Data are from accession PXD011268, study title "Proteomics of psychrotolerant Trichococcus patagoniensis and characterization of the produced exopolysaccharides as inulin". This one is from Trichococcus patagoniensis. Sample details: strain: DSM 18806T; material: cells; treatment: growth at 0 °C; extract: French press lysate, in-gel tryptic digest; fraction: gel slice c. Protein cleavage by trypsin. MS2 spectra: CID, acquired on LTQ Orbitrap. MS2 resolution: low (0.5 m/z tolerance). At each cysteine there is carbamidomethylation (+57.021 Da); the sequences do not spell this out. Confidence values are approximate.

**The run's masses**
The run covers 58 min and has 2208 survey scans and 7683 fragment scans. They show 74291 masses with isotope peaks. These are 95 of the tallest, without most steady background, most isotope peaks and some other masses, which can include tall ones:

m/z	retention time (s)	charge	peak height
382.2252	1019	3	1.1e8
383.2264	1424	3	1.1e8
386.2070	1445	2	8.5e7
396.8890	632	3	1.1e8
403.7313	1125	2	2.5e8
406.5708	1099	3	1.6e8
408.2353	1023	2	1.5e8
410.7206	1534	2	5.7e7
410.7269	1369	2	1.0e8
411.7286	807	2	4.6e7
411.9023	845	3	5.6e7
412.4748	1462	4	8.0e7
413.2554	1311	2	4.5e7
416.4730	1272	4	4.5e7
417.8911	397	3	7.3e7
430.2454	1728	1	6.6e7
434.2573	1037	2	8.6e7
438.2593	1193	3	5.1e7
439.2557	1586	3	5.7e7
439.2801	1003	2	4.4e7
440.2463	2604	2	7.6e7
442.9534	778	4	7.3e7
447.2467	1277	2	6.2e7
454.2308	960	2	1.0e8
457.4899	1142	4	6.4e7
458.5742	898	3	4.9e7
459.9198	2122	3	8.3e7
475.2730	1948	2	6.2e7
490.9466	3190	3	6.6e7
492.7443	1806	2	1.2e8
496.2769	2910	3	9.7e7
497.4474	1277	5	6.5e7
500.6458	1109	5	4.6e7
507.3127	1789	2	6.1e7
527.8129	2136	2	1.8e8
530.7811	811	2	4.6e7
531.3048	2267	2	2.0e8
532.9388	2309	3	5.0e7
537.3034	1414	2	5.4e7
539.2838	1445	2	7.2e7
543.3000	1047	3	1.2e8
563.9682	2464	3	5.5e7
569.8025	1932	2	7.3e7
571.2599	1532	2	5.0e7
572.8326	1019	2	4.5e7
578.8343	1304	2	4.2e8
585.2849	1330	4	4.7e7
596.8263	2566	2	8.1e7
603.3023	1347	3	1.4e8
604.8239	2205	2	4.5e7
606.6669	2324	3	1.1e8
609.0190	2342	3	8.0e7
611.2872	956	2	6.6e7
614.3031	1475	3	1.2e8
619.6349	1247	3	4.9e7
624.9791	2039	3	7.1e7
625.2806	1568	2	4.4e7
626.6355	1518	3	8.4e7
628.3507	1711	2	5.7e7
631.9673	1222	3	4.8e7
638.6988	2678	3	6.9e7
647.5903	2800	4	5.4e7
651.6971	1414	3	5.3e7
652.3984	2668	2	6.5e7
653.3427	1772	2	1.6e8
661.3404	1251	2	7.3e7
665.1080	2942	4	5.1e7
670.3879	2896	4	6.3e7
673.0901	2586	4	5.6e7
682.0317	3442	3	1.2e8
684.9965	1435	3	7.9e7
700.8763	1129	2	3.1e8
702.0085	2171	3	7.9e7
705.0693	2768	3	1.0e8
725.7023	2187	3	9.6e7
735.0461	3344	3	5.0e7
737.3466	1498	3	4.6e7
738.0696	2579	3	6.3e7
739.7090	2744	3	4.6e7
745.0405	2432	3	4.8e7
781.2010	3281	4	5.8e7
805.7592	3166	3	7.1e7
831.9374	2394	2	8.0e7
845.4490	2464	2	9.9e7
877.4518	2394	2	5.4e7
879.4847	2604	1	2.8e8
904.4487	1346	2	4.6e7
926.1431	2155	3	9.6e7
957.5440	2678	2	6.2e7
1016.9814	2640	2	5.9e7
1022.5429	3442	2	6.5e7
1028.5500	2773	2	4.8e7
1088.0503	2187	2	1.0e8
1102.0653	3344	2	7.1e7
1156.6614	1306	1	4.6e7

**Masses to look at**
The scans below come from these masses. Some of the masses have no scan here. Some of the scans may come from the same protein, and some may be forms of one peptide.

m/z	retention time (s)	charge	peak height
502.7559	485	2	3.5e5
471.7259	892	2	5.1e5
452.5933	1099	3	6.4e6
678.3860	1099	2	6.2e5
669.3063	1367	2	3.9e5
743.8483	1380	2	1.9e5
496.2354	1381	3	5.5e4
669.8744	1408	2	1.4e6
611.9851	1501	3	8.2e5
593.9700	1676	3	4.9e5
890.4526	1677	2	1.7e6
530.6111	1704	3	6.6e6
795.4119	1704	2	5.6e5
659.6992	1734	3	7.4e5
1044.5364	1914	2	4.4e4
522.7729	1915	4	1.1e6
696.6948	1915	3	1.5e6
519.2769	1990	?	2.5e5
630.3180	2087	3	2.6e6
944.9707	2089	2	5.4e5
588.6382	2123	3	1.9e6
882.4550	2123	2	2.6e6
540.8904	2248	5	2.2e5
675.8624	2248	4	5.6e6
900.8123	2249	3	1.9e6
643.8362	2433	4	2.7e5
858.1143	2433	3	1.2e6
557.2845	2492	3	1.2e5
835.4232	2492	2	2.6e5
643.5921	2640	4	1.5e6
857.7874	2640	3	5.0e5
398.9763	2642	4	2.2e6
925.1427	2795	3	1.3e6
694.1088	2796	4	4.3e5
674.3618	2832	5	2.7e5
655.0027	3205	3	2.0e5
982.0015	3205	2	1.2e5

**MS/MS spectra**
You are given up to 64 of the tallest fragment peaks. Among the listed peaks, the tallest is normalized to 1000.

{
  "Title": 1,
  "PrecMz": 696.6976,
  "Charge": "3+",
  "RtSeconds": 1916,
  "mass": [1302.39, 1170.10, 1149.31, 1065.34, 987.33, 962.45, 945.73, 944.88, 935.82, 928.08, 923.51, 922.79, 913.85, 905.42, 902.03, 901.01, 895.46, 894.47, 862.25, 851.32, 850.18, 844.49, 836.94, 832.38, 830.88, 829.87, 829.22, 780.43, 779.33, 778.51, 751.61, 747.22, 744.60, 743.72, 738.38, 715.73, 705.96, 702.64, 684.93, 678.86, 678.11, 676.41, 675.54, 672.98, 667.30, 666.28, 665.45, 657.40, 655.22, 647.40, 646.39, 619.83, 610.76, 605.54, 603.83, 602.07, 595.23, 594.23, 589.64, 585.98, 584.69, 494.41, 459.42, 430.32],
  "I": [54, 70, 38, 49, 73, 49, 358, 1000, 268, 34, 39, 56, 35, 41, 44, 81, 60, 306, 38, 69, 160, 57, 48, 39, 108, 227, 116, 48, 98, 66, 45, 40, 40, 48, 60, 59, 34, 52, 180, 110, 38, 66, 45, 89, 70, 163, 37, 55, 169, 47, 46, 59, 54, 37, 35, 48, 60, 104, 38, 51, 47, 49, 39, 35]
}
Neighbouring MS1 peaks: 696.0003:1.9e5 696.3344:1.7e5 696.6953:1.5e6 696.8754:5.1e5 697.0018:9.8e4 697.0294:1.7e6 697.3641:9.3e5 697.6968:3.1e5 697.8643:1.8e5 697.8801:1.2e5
Peak annotations:
y6	666.28
y7 +L	779.33
y8 +A	850.18
y9 +H	987.33
y11^2 +LS	594.23
y12 +D	1302.39
y14^2 +AI	743.72
y16^2 +GD	829.87
y17^2 +E	894.47
y18^2 +T	944.88
b6	602.07
b9 +AID	901.01
b12^2 +LSH	619.83
b15^2 +ALA	747.22
b16^2 +Y	829.22
b18^2 +TS	922.79
y8-18	832.38
y18-18^2	935.82
b13^2 or b7-18	655.22
b7 or y19^3	672.98
y6 13C	667.30
y7 13C	780.43
y8 13C	851.32
b9 13C	902.03
Ranking:
#1 AKTEGDAIDLSHALAYTSPK: high, 99%

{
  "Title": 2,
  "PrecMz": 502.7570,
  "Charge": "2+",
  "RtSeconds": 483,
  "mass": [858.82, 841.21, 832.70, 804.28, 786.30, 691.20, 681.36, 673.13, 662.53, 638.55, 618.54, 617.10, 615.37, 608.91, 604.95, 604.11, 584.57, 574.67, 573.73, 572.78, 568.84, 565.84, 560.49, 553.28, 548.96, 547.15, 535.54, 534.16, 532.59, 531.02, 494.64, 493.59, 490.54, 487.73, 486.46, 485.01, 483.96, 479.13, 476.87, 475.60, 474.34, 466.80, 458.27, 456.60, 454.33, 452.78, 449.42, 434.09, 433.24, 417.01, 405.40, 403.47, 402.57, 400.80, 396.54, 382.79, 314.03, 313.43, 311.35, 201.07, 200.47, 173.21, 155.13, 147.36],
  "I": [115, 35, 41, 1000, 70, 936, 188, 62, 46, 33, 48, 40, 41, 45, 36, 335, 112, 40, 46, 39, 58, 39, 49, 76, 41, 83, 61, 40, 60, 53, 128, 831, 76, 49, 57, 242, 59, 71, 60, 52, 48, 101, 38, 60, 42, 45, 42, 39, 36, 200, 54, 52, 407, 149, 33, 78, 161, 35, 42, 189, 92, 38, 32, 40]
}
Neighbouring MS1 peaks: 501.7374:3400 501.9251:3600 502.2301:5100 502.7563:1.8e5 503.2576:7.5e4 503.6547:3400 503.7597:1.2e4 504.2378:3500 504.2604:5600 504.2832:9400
Peak annotations:
y4	433.24
y5 +N	547.15
y6 +G	604.11
y7 +S	691.20
y8 +L	804.28
y8^2	402.57
b2 +AE	201.07
b3 +L	314.03
b4 +S	400.80
y8-18	786.30
b9-17	841.21
prec-18^2	493.59
y6 13C	604.95
Ranking:
#1 AELSGNTGQK: high, 99%

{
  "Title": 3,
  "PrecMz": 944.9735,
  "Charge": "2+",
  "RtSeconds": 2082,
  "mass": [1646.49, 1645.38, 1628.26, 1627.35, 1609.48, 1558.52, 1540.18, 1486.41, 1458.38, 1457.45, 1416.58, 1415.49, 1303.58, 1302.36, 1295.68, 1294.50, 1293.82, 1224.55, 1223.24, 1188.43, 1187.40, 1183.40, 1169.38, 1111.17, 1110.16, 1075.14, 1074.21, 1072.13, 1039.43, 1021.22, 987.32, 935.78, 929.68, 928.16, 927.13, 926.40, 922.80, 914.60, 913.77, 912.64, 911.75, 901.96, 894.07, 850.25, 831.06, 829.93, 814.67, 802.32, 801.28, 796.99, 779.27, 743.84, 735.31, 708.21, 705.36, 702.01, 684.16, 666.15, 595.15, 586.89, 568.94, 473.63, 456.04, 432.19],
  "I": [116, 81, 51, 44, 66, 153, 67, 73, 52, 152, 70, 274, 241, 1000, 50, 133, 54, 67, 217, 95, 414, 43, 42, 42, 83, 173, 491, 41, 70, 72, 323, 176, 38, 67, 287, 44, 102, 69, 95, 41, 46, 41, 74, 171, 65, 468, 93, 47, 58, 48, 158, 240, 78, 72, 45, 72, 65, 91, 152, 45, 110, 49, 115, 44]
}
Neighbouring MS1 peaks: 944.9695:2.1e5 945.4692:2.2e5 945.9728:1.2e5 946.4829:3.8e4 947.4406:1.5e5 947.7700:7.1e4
Compared with scan 1, this peptide measures about 199.14 Da lighter. The peaks in common include scan 1's y6, y7, y8, y9, y12, y14^2 and y16^2. Moved by the same mass: scan 1's b9 to 702.01 (b7 here).
Peak annotations:
y4	432.19
y5 +Y	595.15
y6 +A	666.15
y7 +L	779.27
y8 +A	850.25
y9 +H	987.32
y10 +S	1074.21
y11 +L	1187.40
y12 +D	1302.36
y13 +I	1415.49
y13^2	708.21
y14 +A	1486.41
y14^2	743.84
y15^2 +D	801.28
y16^2 +G	829.93
b6	586.89
b7 +D	702.01
b10 +LSH	1039.43
b11 +A	1110.16
b12 +L	1223.24
b13 +A	1294.50
b14 +Y	1457.45
b15 +T	1558.52
b16 +S	1645.38
y11-18	1169.38
b5-18	456.04
b6-18	568.94
b7-18	684.16
b8-18	796.99
b10-18	1021.22
prec-18^2	935.78
y10 13C	1075.14
b11 13C	1111.17
y11 13C	1188.43
b13 13C	1295.68
y13 13C	1416.58
b14 13C	1458.38
Ranking:
#1 TEGDAIDLSHALAYTSPK: high, 99%

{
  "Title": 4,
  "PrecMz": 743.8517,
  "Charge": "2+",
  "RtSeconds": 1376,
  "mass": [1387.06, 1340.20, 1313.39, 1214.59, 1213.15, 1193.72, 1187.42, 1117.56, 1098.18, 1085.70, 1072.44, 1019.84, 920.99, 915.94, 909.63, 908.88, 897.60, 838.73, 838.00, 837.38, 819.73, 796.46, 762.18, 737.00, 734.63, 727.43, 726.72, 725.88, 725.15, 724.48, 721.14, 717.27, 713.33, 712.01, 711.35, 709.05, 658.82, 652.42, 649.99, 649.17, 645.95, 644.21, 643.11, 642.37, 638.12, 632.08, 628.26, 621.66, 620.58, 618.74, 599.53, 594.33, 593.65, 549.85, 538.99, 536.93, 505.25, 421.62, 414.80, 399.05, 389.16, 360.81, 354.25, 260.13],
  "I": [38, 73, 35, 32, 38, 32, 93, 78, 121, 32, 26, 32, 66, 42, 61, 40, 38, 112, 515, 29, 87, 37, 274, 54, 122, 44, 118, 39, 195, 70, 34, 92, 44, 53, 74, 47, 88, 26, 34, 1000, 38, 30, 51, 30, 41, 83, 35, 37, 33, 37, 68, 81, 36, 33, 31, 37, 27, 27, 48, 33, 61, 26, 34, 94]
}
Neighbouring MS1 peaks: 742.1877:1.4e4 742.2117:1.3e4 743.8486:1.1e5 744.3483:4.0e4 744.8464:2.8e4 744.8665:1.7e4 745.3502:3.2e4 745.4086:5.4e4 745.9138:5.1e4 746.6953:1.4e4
Peak annotations:
y3 +NQK	389.16
y5 +PY	649.17
y6 +I	762.18
y8 +YM[Oxidation]	1072.44
y9 +D	1187.42
y9^2	594.33
y10^2 +E	658.82
b6	725.15
b7 +I	838.00
b9 +PY	1098.18
y5-17	632.08
prec-18^2	734.63
y5 13C	649.99
Ranking:
#1 VAEDYM[Oxidation]IPYNQK: high, 99%

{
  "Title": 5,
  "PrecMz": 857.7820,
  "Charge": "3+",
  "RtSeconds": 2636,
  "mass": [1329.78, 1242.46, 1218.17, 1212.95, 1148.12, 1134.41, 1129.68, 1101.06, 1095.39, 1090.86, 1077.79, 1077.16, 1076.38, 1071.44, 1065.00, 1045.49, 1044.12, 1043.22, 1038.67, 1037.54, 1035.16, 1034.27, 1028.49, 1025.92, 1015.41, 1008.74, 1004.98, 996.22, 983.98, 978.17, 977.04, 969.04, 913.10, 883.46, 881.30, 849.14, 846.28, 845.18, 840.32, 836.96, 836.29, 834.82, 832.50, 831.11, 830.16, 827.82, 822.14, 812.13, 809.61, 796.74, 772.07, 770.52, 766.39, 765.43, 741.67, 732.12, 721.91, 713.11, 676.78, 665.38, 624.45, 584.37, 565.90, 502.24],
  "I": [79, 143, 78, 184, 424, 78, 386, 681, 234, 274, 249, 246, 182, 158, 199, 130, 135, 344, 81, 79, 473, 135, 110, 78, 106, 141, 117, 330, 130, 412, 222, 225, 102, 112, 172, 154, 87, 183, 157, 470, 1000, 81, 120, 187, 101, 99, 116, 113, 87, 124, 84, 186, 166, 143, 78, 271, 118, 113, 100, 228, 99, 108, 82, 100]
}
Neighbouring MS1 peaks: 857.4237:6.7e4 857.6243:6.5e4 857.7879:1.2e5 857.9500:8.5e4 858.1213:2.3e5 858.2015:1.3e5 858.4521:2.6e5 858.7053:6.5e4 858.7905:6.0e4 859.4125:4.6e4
Peak annotations:
y5	502.24
y6 +Y	665.38
y7 +T	766.39
y8 +D	881.30
y9 +F	1028.49
y10 +T	1129.68
y11 +I	1242.46
y17^2	978.17
y20^2 +NIL	1148.12
b11	1329.78
b14-18^2	836.96
b9-17 or b18^2	1071.44
y21^2 or b21^2	1212.95
Ranking:
#1 M[Oxidation]ENILEVKDLQITFDTYAGKVK: fairly high, 90%

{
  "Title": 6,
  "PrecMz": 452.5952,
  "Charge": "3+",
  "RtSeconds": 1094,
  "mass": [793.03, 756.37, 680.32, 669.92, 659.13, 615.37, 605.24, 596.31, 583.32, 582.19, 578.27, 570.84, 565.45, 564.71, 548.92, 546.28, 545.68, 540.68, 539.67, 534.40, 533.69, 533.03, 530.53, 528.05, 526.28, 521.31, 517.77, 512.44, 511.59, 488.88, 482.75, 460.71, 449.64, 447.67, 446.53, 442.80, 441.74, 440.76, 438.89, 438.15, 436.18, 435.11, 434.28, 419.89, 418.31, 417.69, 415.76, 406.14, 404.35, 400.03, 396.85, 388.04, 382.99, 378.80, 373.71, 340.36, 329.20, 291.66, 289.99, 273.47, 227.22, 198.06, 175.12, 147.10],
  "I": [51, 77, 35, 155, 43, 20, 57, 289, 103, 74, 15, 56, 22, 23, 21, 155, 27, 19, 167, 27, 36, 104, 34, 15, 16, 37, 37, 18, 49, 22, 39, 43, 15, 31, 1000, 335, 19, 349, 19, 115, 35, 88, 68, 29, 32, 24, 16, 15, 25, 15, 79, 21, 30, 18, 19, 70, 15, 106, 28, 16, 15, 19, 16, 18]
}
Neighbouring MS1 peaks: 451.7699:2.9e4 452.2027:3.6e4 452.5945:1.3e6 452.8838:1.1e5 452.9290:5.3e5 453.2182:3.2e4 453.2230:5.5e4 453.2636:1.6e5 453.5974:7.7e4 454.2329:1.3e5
Peak annotations:
y4	418.31
y5 +Q	546.28
y7 +PL	756.37
y8^2 +E	442.80
y9^2 +R	521.31
y10^2 +V	570.84
b10^2	548.92
b5-18	582.19
b5-17	583.32
b5-18^2	291.66
b10-18^2	539.67
b11-18^2	596.31
prec-18^3	446.53
Ranking:
#1 QSVREPLQTGLK: high, 99%

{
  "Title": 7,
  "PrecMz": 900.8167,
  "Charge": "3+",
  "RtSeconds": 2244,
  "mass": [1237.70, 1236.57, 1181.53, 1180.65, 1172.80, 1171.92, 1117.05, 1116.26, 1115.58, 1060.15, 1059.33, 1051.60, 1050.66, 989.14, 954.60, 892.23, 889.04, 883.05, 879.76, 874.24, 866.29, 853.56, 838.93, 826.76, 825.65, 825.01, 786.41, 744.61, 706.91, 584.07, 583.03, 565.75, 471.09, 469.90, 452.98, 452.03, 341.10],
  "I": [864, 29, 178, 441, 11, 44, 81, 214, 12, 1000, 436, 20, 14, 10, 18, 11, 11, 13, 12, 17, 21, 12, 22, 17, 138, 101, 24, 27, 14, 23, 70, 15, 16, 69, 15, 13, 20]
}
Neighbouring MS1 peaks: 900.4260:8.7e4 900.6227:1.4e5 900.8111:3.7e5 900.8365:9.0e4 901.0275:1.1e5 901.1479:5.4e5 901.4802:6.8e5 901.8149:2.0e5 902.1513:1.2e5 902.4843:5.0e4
Peak annotations:
y19^2	1059.33
y20^2 +I	1116.26
y21^2 +E	1180.65
y22^3 +I	825.01
b3 +NII	341.10
b4 +E	469.90
b5 +I	583.03
b4 13C	471.09
b5 13C	584.07
Ranking:
#1 NIIEIPLSDAEQEKMDLSANTLKK: fairly high, 90%

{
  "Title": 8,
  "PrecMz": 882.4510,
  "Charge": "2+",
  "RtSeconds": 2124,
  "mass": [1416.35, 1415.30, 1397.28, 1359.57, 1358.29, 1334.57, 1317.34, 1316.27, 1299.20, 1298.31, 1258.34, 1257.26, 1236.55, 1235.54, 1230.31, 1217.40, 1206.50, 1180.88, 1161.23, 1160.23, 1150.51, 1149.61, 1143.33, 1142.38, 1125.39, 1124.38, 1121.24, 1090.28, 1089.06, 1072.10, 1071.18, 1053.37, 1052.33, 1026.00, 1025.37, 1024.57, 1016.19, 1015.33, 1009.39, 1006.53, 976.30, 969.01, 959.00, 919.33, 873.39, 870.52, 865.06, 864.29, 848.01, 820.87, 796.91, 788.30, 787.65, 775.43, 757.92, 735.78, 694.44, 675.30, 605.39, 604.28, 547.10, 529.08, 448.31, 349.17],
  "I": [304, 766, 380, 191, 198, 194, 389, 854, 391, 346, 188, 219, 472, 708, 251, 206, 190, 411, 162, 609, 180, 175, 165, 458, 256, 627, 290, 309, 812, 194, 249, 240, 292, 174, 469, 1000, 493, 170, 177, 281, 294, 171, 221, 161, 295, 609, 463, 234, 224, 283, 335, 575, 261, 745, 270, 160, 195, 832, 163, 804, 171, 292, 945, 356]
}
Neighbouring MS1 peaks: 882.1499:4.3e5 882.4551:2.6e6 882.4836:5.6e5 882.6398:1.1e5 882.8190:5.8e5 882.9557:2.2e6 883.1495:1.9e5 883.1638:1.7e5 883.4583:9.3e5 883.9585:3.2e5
Peak annotations:
y3 +SSR	349.17
y4 +V	448.31
y5 +V	547.10
y6 +G	604.28
y7 +A	675.30
y8 +L	788.30
y9 +M	919.33
y10 +S	1006.53
y11 +D	1121.24
y12 +N	1235.54
y13 +V	1334.57
y15^2 +TN	775.43
b5	529.08
b9	976.30
b12 +LAG	1217.40
prec-18^2	873.39
y6 13C	605.39
y12 13C	1236.55
Ranking:
#1 TLTNVNDSMLAGVVSSR: high, 99%

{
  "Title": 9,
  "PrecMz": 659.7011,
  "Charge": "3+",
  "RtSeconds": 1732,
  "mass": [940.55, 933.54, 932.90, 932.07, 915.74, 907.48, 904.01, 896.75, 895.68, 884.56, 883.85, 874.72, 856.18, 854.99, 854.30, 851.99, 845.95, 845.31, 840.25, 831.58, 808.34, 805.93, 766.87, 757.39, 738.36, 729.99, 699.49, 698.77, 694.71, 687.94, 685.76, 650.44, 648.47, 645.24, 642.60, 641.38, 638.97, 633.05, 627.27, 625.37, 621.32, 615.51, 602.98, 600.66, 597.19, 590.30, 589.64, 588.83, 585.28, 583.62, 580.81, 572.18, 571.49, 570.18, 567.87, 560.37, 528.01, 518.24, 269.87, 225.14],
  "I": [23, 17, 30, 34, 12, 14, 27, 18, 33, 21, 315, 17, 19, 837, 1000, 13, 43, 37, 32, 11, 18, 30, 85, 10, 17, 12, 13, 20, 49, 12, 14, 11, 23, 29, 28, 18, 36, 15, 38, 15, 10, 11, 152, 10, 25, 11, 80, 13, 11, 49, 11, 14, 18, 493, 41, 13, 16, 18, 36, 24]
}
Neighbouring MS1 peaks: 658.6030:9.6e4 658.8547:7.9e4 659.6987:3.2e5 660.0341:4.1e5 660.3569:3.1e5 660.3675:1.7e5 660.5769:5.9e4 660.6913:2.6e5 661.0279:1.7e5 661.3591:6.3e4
Peak annotations:
y6	589.64
y12^2	642.60
y16^2	854.30
y16^3	570.18
b7	694.71
Ranking:
#1 LGVPTIIHEQNSVAGVTNK: high, 99%

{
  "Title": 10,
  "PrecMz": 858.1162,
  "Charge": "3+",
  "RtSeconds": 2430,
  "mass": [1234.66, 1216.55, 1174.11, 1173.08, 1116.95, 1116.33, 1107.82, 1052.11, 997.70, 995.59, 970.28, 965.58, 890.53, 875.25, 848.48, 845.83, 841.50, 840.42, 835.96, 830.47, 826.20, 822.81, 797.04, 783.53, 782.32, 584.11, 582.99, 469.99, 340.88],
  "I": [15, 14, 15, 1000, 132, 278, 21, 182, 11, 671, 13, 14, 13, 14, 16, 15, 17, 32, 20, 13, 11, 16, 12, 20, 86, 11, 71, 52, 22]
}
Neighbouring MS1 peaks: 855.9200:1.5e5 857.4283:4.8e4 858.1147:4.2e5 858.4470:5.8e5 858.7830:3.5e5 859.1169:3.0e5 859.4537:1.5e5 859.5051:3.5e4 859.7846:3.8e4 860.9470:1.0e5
Compared with scan 7, this peptide measures about 128.10 Da lighter. The peaks in common include scan 7's b3, b4 and b5. Moved by the same mass, divided by the ion's charge: scan 7's y19^2 to 995.59 (y18^2 here), y20^2 to 1052.11 (y19^2 here), y21^2 to 1116.33 (y20^2 here).
Peak annotations:
y18^2	995.59
y19^2 +I	1052.11
y20^2 +E	1116.33
y21^2 +I	1173.08
b3 +NII	340.88
b4 +E	469.99
b5 +I	582.99
y21^3 or b14-17^2	782.32
b5 13C	584.11
Ranking:
#1 NIIEIPLSDAEQEKMDLSANTLK: fairly high, 90%

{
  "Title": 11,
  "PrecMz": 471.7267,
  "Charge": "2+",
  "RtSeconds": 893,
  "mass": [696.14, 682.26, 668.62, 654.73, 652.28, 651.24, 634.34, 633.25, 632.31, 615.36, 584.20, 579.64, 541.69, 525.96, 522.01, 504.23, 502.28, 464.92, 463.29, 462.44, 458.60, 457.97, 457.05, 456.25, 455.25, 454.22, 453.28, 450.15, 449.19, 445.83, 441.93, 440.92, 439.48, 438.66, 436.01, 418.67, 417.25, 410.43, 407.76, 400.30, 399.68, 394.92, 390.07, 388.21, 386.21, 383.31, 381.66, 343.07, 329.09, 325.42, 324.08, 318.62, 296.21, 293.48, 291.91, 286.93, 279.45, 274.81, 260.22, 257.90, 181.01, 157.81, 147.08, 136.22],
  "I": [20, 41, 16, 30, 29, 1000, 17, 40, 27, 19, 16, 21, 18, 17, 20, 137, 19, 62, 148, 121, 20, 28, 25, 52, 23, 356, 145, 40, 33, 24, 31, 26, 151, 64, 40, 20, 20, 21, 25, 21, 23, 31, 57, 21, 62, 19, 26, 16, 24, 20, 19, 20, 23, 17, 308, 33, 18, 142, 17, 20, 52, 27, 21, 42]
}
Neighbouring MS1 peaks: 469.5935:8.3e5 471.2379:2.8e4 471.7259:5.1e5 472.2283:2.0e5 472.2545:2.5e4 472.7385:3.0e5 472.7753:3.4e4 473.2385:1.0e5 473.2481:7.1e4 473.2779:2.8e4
Peak annotations:
y4	504.23
y5 +F	651.24
b2 +YQ	291.91
y5-18	633.25
prec-18^2	462.44
y5 13C	652.28
Ranking:
#1 YQFSQNR: high, 98%

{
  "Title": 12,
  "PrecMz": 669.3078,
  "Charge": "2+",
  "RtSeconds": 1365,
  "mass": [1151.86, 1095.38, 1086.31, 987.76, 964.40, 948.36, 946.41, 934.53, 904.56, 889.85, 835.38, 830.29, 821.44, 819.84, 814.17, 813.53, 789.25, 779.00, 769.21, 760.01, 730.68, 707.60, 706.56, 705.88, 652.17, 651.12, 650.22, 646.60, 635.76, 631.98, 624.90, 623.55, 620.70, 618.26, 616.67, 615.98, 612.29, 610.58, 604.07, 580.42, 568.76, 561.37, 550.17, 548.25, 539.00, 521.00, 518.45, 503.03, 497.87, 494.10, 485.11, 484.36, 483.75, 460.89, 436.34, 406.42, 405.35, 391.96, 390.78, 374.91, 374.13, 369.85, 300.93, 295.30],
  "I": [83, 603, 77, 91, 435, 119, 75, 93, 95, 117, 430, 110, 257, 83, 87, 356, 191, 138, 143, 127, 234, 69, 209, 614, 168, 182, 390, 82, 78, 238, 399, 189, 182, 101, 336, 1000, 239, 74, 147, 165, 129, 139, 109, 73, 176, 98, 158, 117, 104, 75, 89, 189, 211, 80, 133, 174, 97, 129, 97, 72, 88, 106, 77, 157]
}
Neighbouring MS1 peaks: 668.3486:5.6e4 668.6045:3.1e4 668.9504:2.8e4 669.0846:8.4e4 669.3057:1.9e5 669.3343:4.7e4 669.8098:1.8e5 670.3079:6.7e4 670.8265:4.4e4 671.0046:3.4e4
Peak annotations:
y7	835.38
y8 +E	964.40
y9 +M	1095.38
y9^2	548.25
b3 +IEM	374.13
b4 +E	503.03
y8-18	946.41
b4-18	485.11
Ranking:
#1 IEMEEPSNNFK: high, 99%

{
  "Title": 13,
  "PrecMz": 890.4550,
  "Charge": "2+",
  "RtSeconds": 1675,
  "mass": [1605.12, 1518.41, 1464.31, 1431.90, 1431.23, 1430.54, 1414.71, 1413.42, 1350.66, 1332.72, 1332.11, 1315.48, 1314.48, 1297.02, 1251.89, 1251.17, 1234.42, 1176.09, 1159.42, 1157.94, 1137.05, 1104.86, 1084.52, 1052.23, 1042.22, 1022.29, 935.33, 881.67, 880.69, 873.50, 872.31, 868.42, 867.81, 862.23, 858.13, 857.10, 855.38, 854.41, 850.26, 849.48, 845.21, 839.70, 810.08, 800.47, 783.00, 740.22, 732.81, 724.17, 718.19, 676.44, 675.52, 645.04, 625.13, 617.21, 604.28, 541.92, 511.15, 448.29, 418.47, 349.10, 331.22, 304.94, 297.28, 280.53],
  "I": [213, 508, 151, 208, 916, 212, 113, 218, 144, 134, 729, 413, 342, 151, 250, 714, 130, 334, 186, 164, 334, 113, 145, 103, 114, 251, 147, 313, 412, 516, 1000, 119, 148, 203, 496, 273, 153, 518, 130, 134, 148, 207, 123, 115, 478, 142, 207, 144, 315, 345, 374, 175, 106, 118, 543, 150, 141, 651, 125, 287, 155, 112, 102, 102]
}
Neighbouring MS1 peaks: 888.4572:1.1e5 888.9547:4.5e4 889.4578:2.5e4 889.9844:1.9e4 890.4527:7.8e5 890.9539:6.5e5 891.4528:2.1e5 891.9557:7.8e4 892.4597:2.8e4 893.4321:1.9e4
Relative to scan 8, this peptide measures about 16.01 Da heavier. Shared peaks include that scan's y3, y4 and y6. Shifted by that mass: that scan's y9 to 935.33, y10 to 1022.29, y12 to 1251.17, y13 to 1350.66.
Peak annotations:
y3 +SSR	349.10
y4 +V	448.29
y6 +GV	604.28
y9 +M[Oxidation]LA	935.33
y10 +S	1022.29
y12 +ND	1251.17
y13 +V	1350.66
y14^2 +N	732.81
y16^2 +LT	839.70
b8	845.21
b15	1518.41
y12-17	1234.42
b5-18	511.15
b6-18	625.13
b7-18	740.22
b11-17	1159.42
b13-18	1314.48
b13-17	1315.48
b14-18	1413.42
y7 or y13^2	675.52
Ranking:
#1 TLTNVNDSM[Oxidation]LAGVVSSR: high, 99%

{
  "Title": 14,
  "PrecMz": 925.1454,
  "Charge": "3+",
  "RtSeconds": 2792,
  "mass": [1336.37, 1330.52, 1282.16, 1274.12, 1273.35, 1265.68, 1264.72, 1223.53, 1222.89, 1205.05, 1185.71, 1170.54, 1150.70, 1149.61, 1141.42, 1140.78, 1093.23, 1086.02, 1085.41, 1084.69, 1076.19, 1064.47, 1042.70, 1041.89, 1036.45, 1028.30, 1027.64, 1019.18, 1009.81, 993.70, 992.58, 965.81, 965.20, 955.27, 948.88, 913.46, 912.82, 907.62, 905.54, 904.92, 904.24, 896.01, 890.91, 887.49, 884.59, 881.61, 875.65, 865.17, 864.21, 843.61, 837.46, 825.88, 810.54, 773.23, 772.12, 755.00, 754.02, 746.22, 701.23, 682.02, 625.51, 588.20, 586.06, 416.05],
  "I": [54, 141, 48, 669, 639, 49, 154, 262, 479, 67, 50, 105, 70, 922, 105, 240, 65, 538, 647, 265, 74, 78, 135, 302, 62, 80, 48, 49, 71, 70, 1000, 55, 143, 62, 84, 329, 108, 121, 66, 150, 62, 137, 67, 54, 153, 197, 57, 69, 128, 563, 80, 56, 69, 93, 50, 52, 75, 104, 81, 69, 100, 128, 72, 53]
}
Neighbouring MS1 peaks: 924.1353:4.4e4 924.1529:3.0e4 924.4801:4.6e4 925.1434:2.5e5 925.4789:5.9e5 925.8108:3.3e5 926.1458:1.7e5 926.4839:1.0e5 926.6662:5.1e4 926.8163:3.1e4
Peak annotations:
y4	416.05
y6 +GD	588.20
y7 +I	701.23
y8 +Y	864.21
y9 +T	965.20
y10 +V	1064.47
y12^2 +GK	625.51
y13^2 +I	682.02
y14^2 +E	746.22
y16^2 +FE	884.59
y17^2 +E	948.88
y18^2 +S	992.58
y19^2 +V	1041.89
y20^2 +S	1085.41
y21^2 +Q	1149.61
y22^2 +F	1222.89
y23^2 +T	1274.12
y24^2 +N	1330.52
b16^2	904.92
b17^2 +T	955.27
b5-18	586.06
b7-18	772.12
b7-17	773.23
b16-18^2	896.01
b21-18^2	1170.54
b23^2 or y23-18^2	1264.72
y8 13C	865.17
Ranking:
#1 INTFQSVSEFEEIGKVTYIGDGIAR: high, 99%

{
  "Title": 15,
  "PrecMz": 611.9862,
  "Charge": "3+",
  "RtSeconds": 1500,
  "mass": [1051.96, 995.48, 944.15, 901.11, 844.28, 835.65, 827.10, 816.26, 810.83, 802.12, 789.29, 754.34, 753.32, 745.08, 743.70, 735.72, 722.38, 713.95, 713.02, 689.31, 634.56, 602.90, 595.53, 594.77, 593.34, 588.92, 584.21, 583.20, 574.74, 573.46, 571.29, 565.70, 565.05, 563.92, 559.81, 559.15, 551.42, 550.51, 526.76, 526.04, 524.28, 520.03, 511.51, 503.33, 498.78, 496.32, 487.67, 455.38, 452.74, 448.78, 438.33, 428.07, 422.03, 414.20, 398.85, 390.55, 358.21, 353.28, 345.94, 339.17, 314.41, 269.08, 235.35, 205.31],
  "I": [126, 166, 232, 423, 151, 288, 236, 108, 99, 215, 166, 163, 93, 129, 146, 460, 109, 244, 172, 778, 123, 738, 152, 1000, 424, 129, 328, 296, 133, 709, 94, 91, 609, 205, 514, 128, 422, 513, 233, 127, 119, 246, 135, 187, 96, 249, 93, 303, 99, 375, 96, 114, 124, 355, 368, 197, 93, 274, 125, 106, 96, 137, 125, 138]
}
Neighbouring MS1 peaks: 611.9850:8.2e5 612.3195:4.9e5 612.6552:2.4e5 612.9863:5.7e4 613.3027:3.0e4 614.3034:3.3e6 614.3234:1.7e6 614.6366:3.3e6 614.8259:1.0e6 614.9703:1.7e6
Peak annotations:
y6	689.31
y10^2	565.70
b6^2	353.28
b10^2	573.46
b13^2 +DVE	745.08
b15^2 +AQ	844.28
b15-18^2	835.65
Ranking:
#1 TKEQFAVNNLDVEAQK: low, 55%
#2 something unlisted: low, 45%

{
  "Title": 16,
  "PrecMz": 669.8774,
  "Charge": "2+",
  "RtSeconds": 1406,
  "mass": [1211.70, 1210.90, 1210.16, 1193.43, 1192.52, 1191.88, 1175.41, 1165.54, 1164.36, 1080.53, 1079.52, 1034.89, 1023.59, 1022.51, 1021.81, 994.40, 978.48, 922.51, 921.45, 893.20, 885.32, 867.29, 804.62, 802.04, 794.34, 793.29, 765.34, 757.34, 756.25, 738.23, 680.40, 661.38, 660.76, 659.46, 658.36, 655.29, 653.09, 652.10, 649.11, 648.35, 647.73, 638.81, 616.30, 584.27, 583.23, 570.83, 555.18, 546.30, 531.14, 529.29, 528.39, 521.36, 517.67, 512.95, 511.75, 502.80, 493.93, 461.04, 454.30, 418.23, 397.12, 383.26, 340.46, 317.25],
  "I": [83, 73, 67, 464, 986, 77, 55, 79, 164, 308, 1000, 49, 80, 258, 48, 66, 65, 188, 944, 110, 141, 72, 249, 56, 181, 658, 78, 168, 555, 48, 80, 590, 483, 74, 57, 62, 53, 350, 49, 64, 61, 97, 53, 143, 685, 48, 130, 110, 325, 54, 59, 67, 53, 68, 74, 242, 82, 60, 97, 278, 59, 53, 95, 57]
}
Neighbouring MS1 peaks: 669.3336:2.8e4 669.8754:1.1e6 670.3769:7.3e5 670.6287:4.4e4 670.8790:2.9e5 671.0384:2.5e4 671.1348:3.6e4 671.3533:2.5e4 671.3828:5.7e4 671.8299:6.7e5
Against scan 6, the neutral mass is about 17.02 Da lighter. Recurring here: scan 6's y4, y5, y7, y9^2 and y10^2.
Peak annotations:
y3 +GLK	317.25
y4 +T	418.23
y5 +Q	546.30
y6 +L	659.46
y7 +P	756.25
y8 +E	885.32
y9^2 +R	521.36
y10^2 +V	570.83
b4	454.30
b5 +E	583.23
b6 +P	680.40
b7 +L	793.29
b8 +Q	921.45
b9 +T	1022.51
b10 +G	1079.52
b11 +L	1192.52
a5	555.18
a7	765.34
prec-18^2	660.76
b5 13C	584.27
y7 13C	757.34
b7 13C	794.34
b8 13C	922.51
b10 13C	1080.53
b11 13C	1193.43
Ranking:
#1 [Gln->pyro-Glu]-QSVREPLQTGLK: high, 99%

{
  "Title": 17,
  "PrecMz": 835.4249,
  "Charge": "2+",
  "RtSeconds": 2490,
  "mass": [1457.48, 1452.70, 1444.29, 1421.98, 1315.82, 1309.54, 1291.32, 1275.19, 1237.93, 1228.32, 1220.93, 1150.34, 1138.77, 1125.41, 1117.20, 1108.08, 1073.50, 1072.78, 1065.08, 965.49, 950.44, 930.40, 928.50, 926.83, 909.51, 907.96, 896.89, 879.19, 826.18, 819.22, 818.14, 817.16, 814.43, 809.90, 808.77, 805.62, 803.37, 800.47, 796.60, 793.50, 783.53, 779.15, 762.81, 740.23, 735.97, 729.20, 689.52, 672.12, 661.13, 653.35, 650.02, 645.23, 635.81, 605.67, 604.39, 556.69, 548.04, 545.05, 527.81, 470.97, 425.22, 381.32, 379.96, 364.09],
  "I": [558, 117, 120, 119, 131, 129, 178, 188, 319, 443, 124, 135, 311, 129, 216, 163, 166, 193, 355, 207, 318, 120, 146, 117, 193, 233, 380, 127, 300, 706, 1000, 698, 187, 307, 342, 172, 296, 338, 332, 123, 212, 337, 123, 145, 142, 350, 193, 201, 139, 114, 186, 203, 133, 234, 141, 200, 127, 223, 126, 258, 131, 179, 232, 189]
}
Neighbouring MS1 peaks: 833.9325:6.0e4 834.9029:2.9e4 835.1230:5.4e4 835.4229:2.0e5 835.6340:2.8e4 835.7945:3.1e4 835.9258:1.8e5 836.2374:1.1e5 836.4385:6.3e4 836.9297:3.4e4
Peak annotations:
y5	545.05
y8 +EFE	950.44
y9 +D	1065.08
y10 +Y	1228.32
y11^2 +D	672.12
y12 +N	1457.48
y12^2	729.20
y13^2 +V	779.15
b9	1125.41
b11 +IA	1309.54
b11-18	1291.32
prec-18^2	826.18
Ranking:
#1 LVNDYDEFEIALTK: high, 99%

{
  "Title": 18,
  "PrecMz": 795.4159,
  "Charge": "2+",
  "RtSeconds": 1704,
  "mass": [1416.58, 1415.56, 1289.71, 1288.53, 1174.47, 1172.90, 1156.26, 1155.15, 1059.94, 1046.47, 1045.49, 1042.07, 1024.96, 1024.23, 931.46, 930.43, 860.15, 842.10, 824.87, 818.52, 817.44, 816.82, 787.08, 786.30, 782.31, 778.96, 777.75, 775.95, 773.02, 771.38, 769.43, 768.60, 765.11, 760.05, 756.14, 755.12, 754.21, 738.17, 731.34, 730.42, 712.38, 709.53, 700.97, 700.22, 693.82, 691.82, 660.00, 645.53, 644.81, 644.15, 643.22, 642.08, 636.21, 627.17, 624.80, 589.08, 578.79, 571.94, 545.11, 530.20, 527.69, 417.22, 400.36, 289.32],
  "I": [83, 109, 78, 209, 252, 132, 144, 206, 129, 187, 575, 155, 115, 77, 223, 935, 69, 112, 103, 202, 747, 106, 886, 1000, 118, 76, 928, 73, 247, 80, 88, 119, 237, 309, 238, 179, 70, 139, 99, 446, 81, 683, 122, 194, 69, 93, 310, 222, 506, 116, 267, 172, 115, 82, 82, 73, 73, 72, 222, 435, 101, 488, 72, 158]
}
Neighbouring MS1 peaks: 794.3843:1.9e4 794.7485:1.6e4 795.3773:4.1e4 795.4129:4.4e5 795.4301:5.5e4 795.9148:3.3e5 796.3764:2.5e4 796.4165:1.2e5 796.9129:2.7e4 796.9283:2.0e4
Peak annotations:
y3 +KNR	417.22
y4 +I	530.20
y5 +L	643.22
y6 +S	730.42
y7 +S	817.44
y8 +L	930.43
y9 +D	1045.49
y10 +E	1174.47
y11 +N	1288.53
y11^2	644.81
y12^2 +E	709.53
y13^2 +T	760.05
b5	545.11
b6 +D	660.00
b7 +L	773.02
b8 +S	860.15
b13	1415.56
y6-18	712.38
y10-18^2	578.79
b6-18	642.08
b7-18	755.12
b7-17	756.14
b8-18	842.10
prec-18^2	786.30
y5 13C	644.15
y6 13C	731.34
y7 13C	818.52
y8 13C	931.46
y9 13C	1046.47
y11 13C	1289.71
b13 13C	1416.58
Ranking:
#1 ATENEDLSSLIKNR: high, 99%

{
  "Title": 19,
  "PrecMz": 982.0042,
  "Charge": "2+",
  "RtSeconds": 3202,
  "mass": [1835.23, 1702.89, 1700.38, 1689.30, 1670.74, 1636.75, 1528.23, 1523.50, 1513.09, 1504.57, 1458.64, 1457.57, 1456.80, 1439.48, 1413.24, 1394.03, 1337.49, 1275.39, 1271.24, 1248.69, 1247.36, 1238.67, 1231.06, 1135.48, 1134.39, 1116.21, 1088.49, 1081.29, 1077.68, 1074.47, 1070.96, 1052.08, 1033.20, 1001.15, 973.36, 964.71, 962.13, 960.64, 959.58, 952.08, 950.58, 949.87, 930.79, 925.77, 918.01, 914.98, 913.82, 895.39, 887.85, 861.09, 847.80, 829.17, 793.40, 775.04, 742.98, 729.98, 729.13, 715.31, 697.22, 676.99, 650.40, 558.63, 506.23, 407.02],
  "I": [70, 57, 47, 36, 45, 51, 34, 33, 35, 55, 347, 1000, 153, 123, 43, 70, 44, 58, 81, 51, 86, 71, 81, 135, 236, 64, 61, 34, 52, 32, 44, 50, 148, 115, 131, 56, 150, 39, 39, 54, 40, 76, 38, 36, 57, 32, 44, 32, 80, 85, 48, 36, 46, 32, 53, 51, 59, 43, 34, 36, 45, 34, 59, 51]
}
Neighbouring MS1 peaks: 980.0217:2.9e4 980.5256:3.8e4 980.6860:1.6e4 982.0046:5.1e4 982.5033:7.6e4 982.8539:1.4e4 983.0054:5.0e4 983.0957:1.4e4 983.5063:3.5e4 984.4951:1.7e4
Peak annotations:
y7	861.09
y8 +T	962.13
y9 +A	1033.20
y10 +T	1134.39
y11 +I	1247.36
y13 +PL	1457.57
y13^2	729.13
y15^2 +GA	793.40
b8	829.17
b10 +TA	1001.15
y10-18	1116.21
y13-18	1439.48
b15-18	1504.57
a4	407.02
y10 13C	1135.48
y13 13C	1458.64
Ranking:
#1 YVDGAPLITATFSSVFM[Oxidation]K: fairly high, 90%

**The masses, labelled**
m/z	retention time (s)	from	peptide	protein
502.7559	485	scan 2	AELSGNTGQK	ldh
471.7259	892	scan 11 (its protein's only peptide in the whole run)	YQFSQNR	Protein involved in sex pheromone biosynthesis (A0A2T5IMB6) (rests on one peptide)
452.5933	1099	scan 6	QSVREPLQTGLK	atpA
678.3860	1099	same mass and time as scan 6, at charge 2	QSVREPLQTGLK	atpA
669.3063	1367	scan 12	IEMEEPSNNFK	UDP-galactopyranose mutase (A0A2T5IQ39)
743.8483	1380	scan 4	VAEDYM[Oxidation]IPYNQK	UDP-galactopyranose mutase (A0A2T5IQ39)
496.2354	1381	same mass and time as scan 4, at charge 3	VAEDYM[Oxidation]IPYNQK	UDP-galactopyranose mutase (A0A2T5IQ39)
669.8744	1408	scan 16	[Gln->pyro-Glu]-QSVREPLQTGLK	atpA
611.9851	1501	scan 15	TKEQFAVNNLDVEAQK (uncertain)	23S rRNA (Cytosine1962-C5)-methyltransferase (A0A2T5IMC5), if the peptide is right
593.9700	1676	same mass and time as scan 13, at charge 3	TLTNVNDSM[Oxidation]LAGVVSSR	L-cystine uptake protein TcyP (A0A2T5INS3)
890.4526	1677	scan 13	TLTNVNDSM[Oxidation]LAGVVSSR	L-cystine uptake protein TcyP (A0A2T5INS3)
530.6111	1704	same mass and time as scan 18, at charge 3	ATENEDLSSLIKNR	atpA
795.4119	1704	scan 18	ATENEDLSSLIKNR	atpA
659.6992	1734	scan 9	LGVPTIIHEQNSVAGVTNK	murG
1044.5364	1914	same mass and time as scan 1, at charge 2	AKTEGDAIDLSHALAYTSPK	ldh
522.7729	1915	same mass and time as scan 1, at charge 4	AKTEGDAIDLSHALAYTSPK	ldh
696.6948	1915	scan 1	AKTEGDAIDLSHALAYTSPK	ldh
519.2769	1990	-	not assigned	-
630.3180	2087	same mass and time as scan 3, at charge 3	TEGDAIDLSHALAYTSPK	ldh
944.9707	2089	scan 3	TEGDAIDLSHALAYTSPK	ldh
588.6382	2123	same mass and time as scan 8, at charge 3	TLTNVNDSMLAGVVSSR	L-cystine uptake protein TcyP (A0A2T5INS3)
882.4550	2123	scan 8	TLTNVNDSMLAGVVSSR	L-cystine uptake protein TcyP (A0A2T5INS3)
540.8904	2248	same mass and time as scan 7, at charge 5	NIIEIPLSDAEQEKMDLSANTLKK	ldh
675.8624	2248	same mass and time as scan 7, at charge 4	NIIEIPLSDAEQEKMDLSANTLKK	ldh
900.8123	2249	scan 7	NIIEIPLSDAEQEKMDLSANTLKK	ldh
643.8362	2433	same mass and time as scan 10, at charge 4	NIIEIPLSDAEQEKMDLSANTLK	ldh
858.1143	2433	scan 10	NIIEIPLSDAEQEKMDLSANTLK	ldh
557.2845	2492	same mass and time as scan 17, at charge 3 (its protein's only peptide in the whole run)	LVNDYDEFEIALTK	rnz (rests on one peptide)
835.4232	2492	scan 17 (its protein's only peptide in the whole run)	LVNDYDEFEIALTK	rnz (rests on one peptide)
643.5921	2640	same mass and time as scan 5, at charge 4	M[Oxidation]ENILEVKDLQITFDTYAGKVK	Oligopeptide transport system ATP-binding protein (A0A2T5IKZ8)
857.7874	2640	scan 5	M[Oxidation]ENILEVKDLQITFDTYAGKVK	Oligopeptide transport system ATP-binding protein (A0A2T5IKZ8)
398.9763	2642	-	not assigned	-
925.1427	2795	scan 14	INTFQSVSEFEEIGKVTYIGDGIAR	atpA
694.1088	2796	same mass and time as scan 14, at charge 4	INTFQSVSEFEEIGKVTYIGDGIAR	atpA
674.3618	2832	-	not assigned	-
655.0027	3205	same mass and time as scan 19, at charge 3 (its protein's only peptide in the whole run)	YVDGAPLITATFSSVFM[Oxidation]K	Uncharacterized protein DUF4878 (A0A2T5IKY1) (rests on one peptide)
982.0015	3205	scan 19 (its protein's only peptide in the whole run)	YVDGAPLITATFSSVFM[Oxidation]K	Uncharacterized protein DUF4878 (A0A2T5IKY1) (rests on one peptide)

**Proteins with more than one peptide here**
- Scans 1, 2, 3, 7 and 10: 5 peptides of L-lactate dehydrogenase (ldh, A0A2T5IPC0). These scans cover residues 2-11, 45-64 and 288-311 of its 325 residues.
- Scans 4 and 12: 2 peptides of UDP-galactopyranose mutase (C8U37_10244, A0A2T5IQ39). These scans cover residues 144-155 and 332-342 of its 412 residues.
- Scans 6, 14, 16 and 18: 3 peptides of ATP synthase subunit alpha (atpA, A0A2T5IN56). These scans cover residues 2-40 and 140-151 of its 503 residues.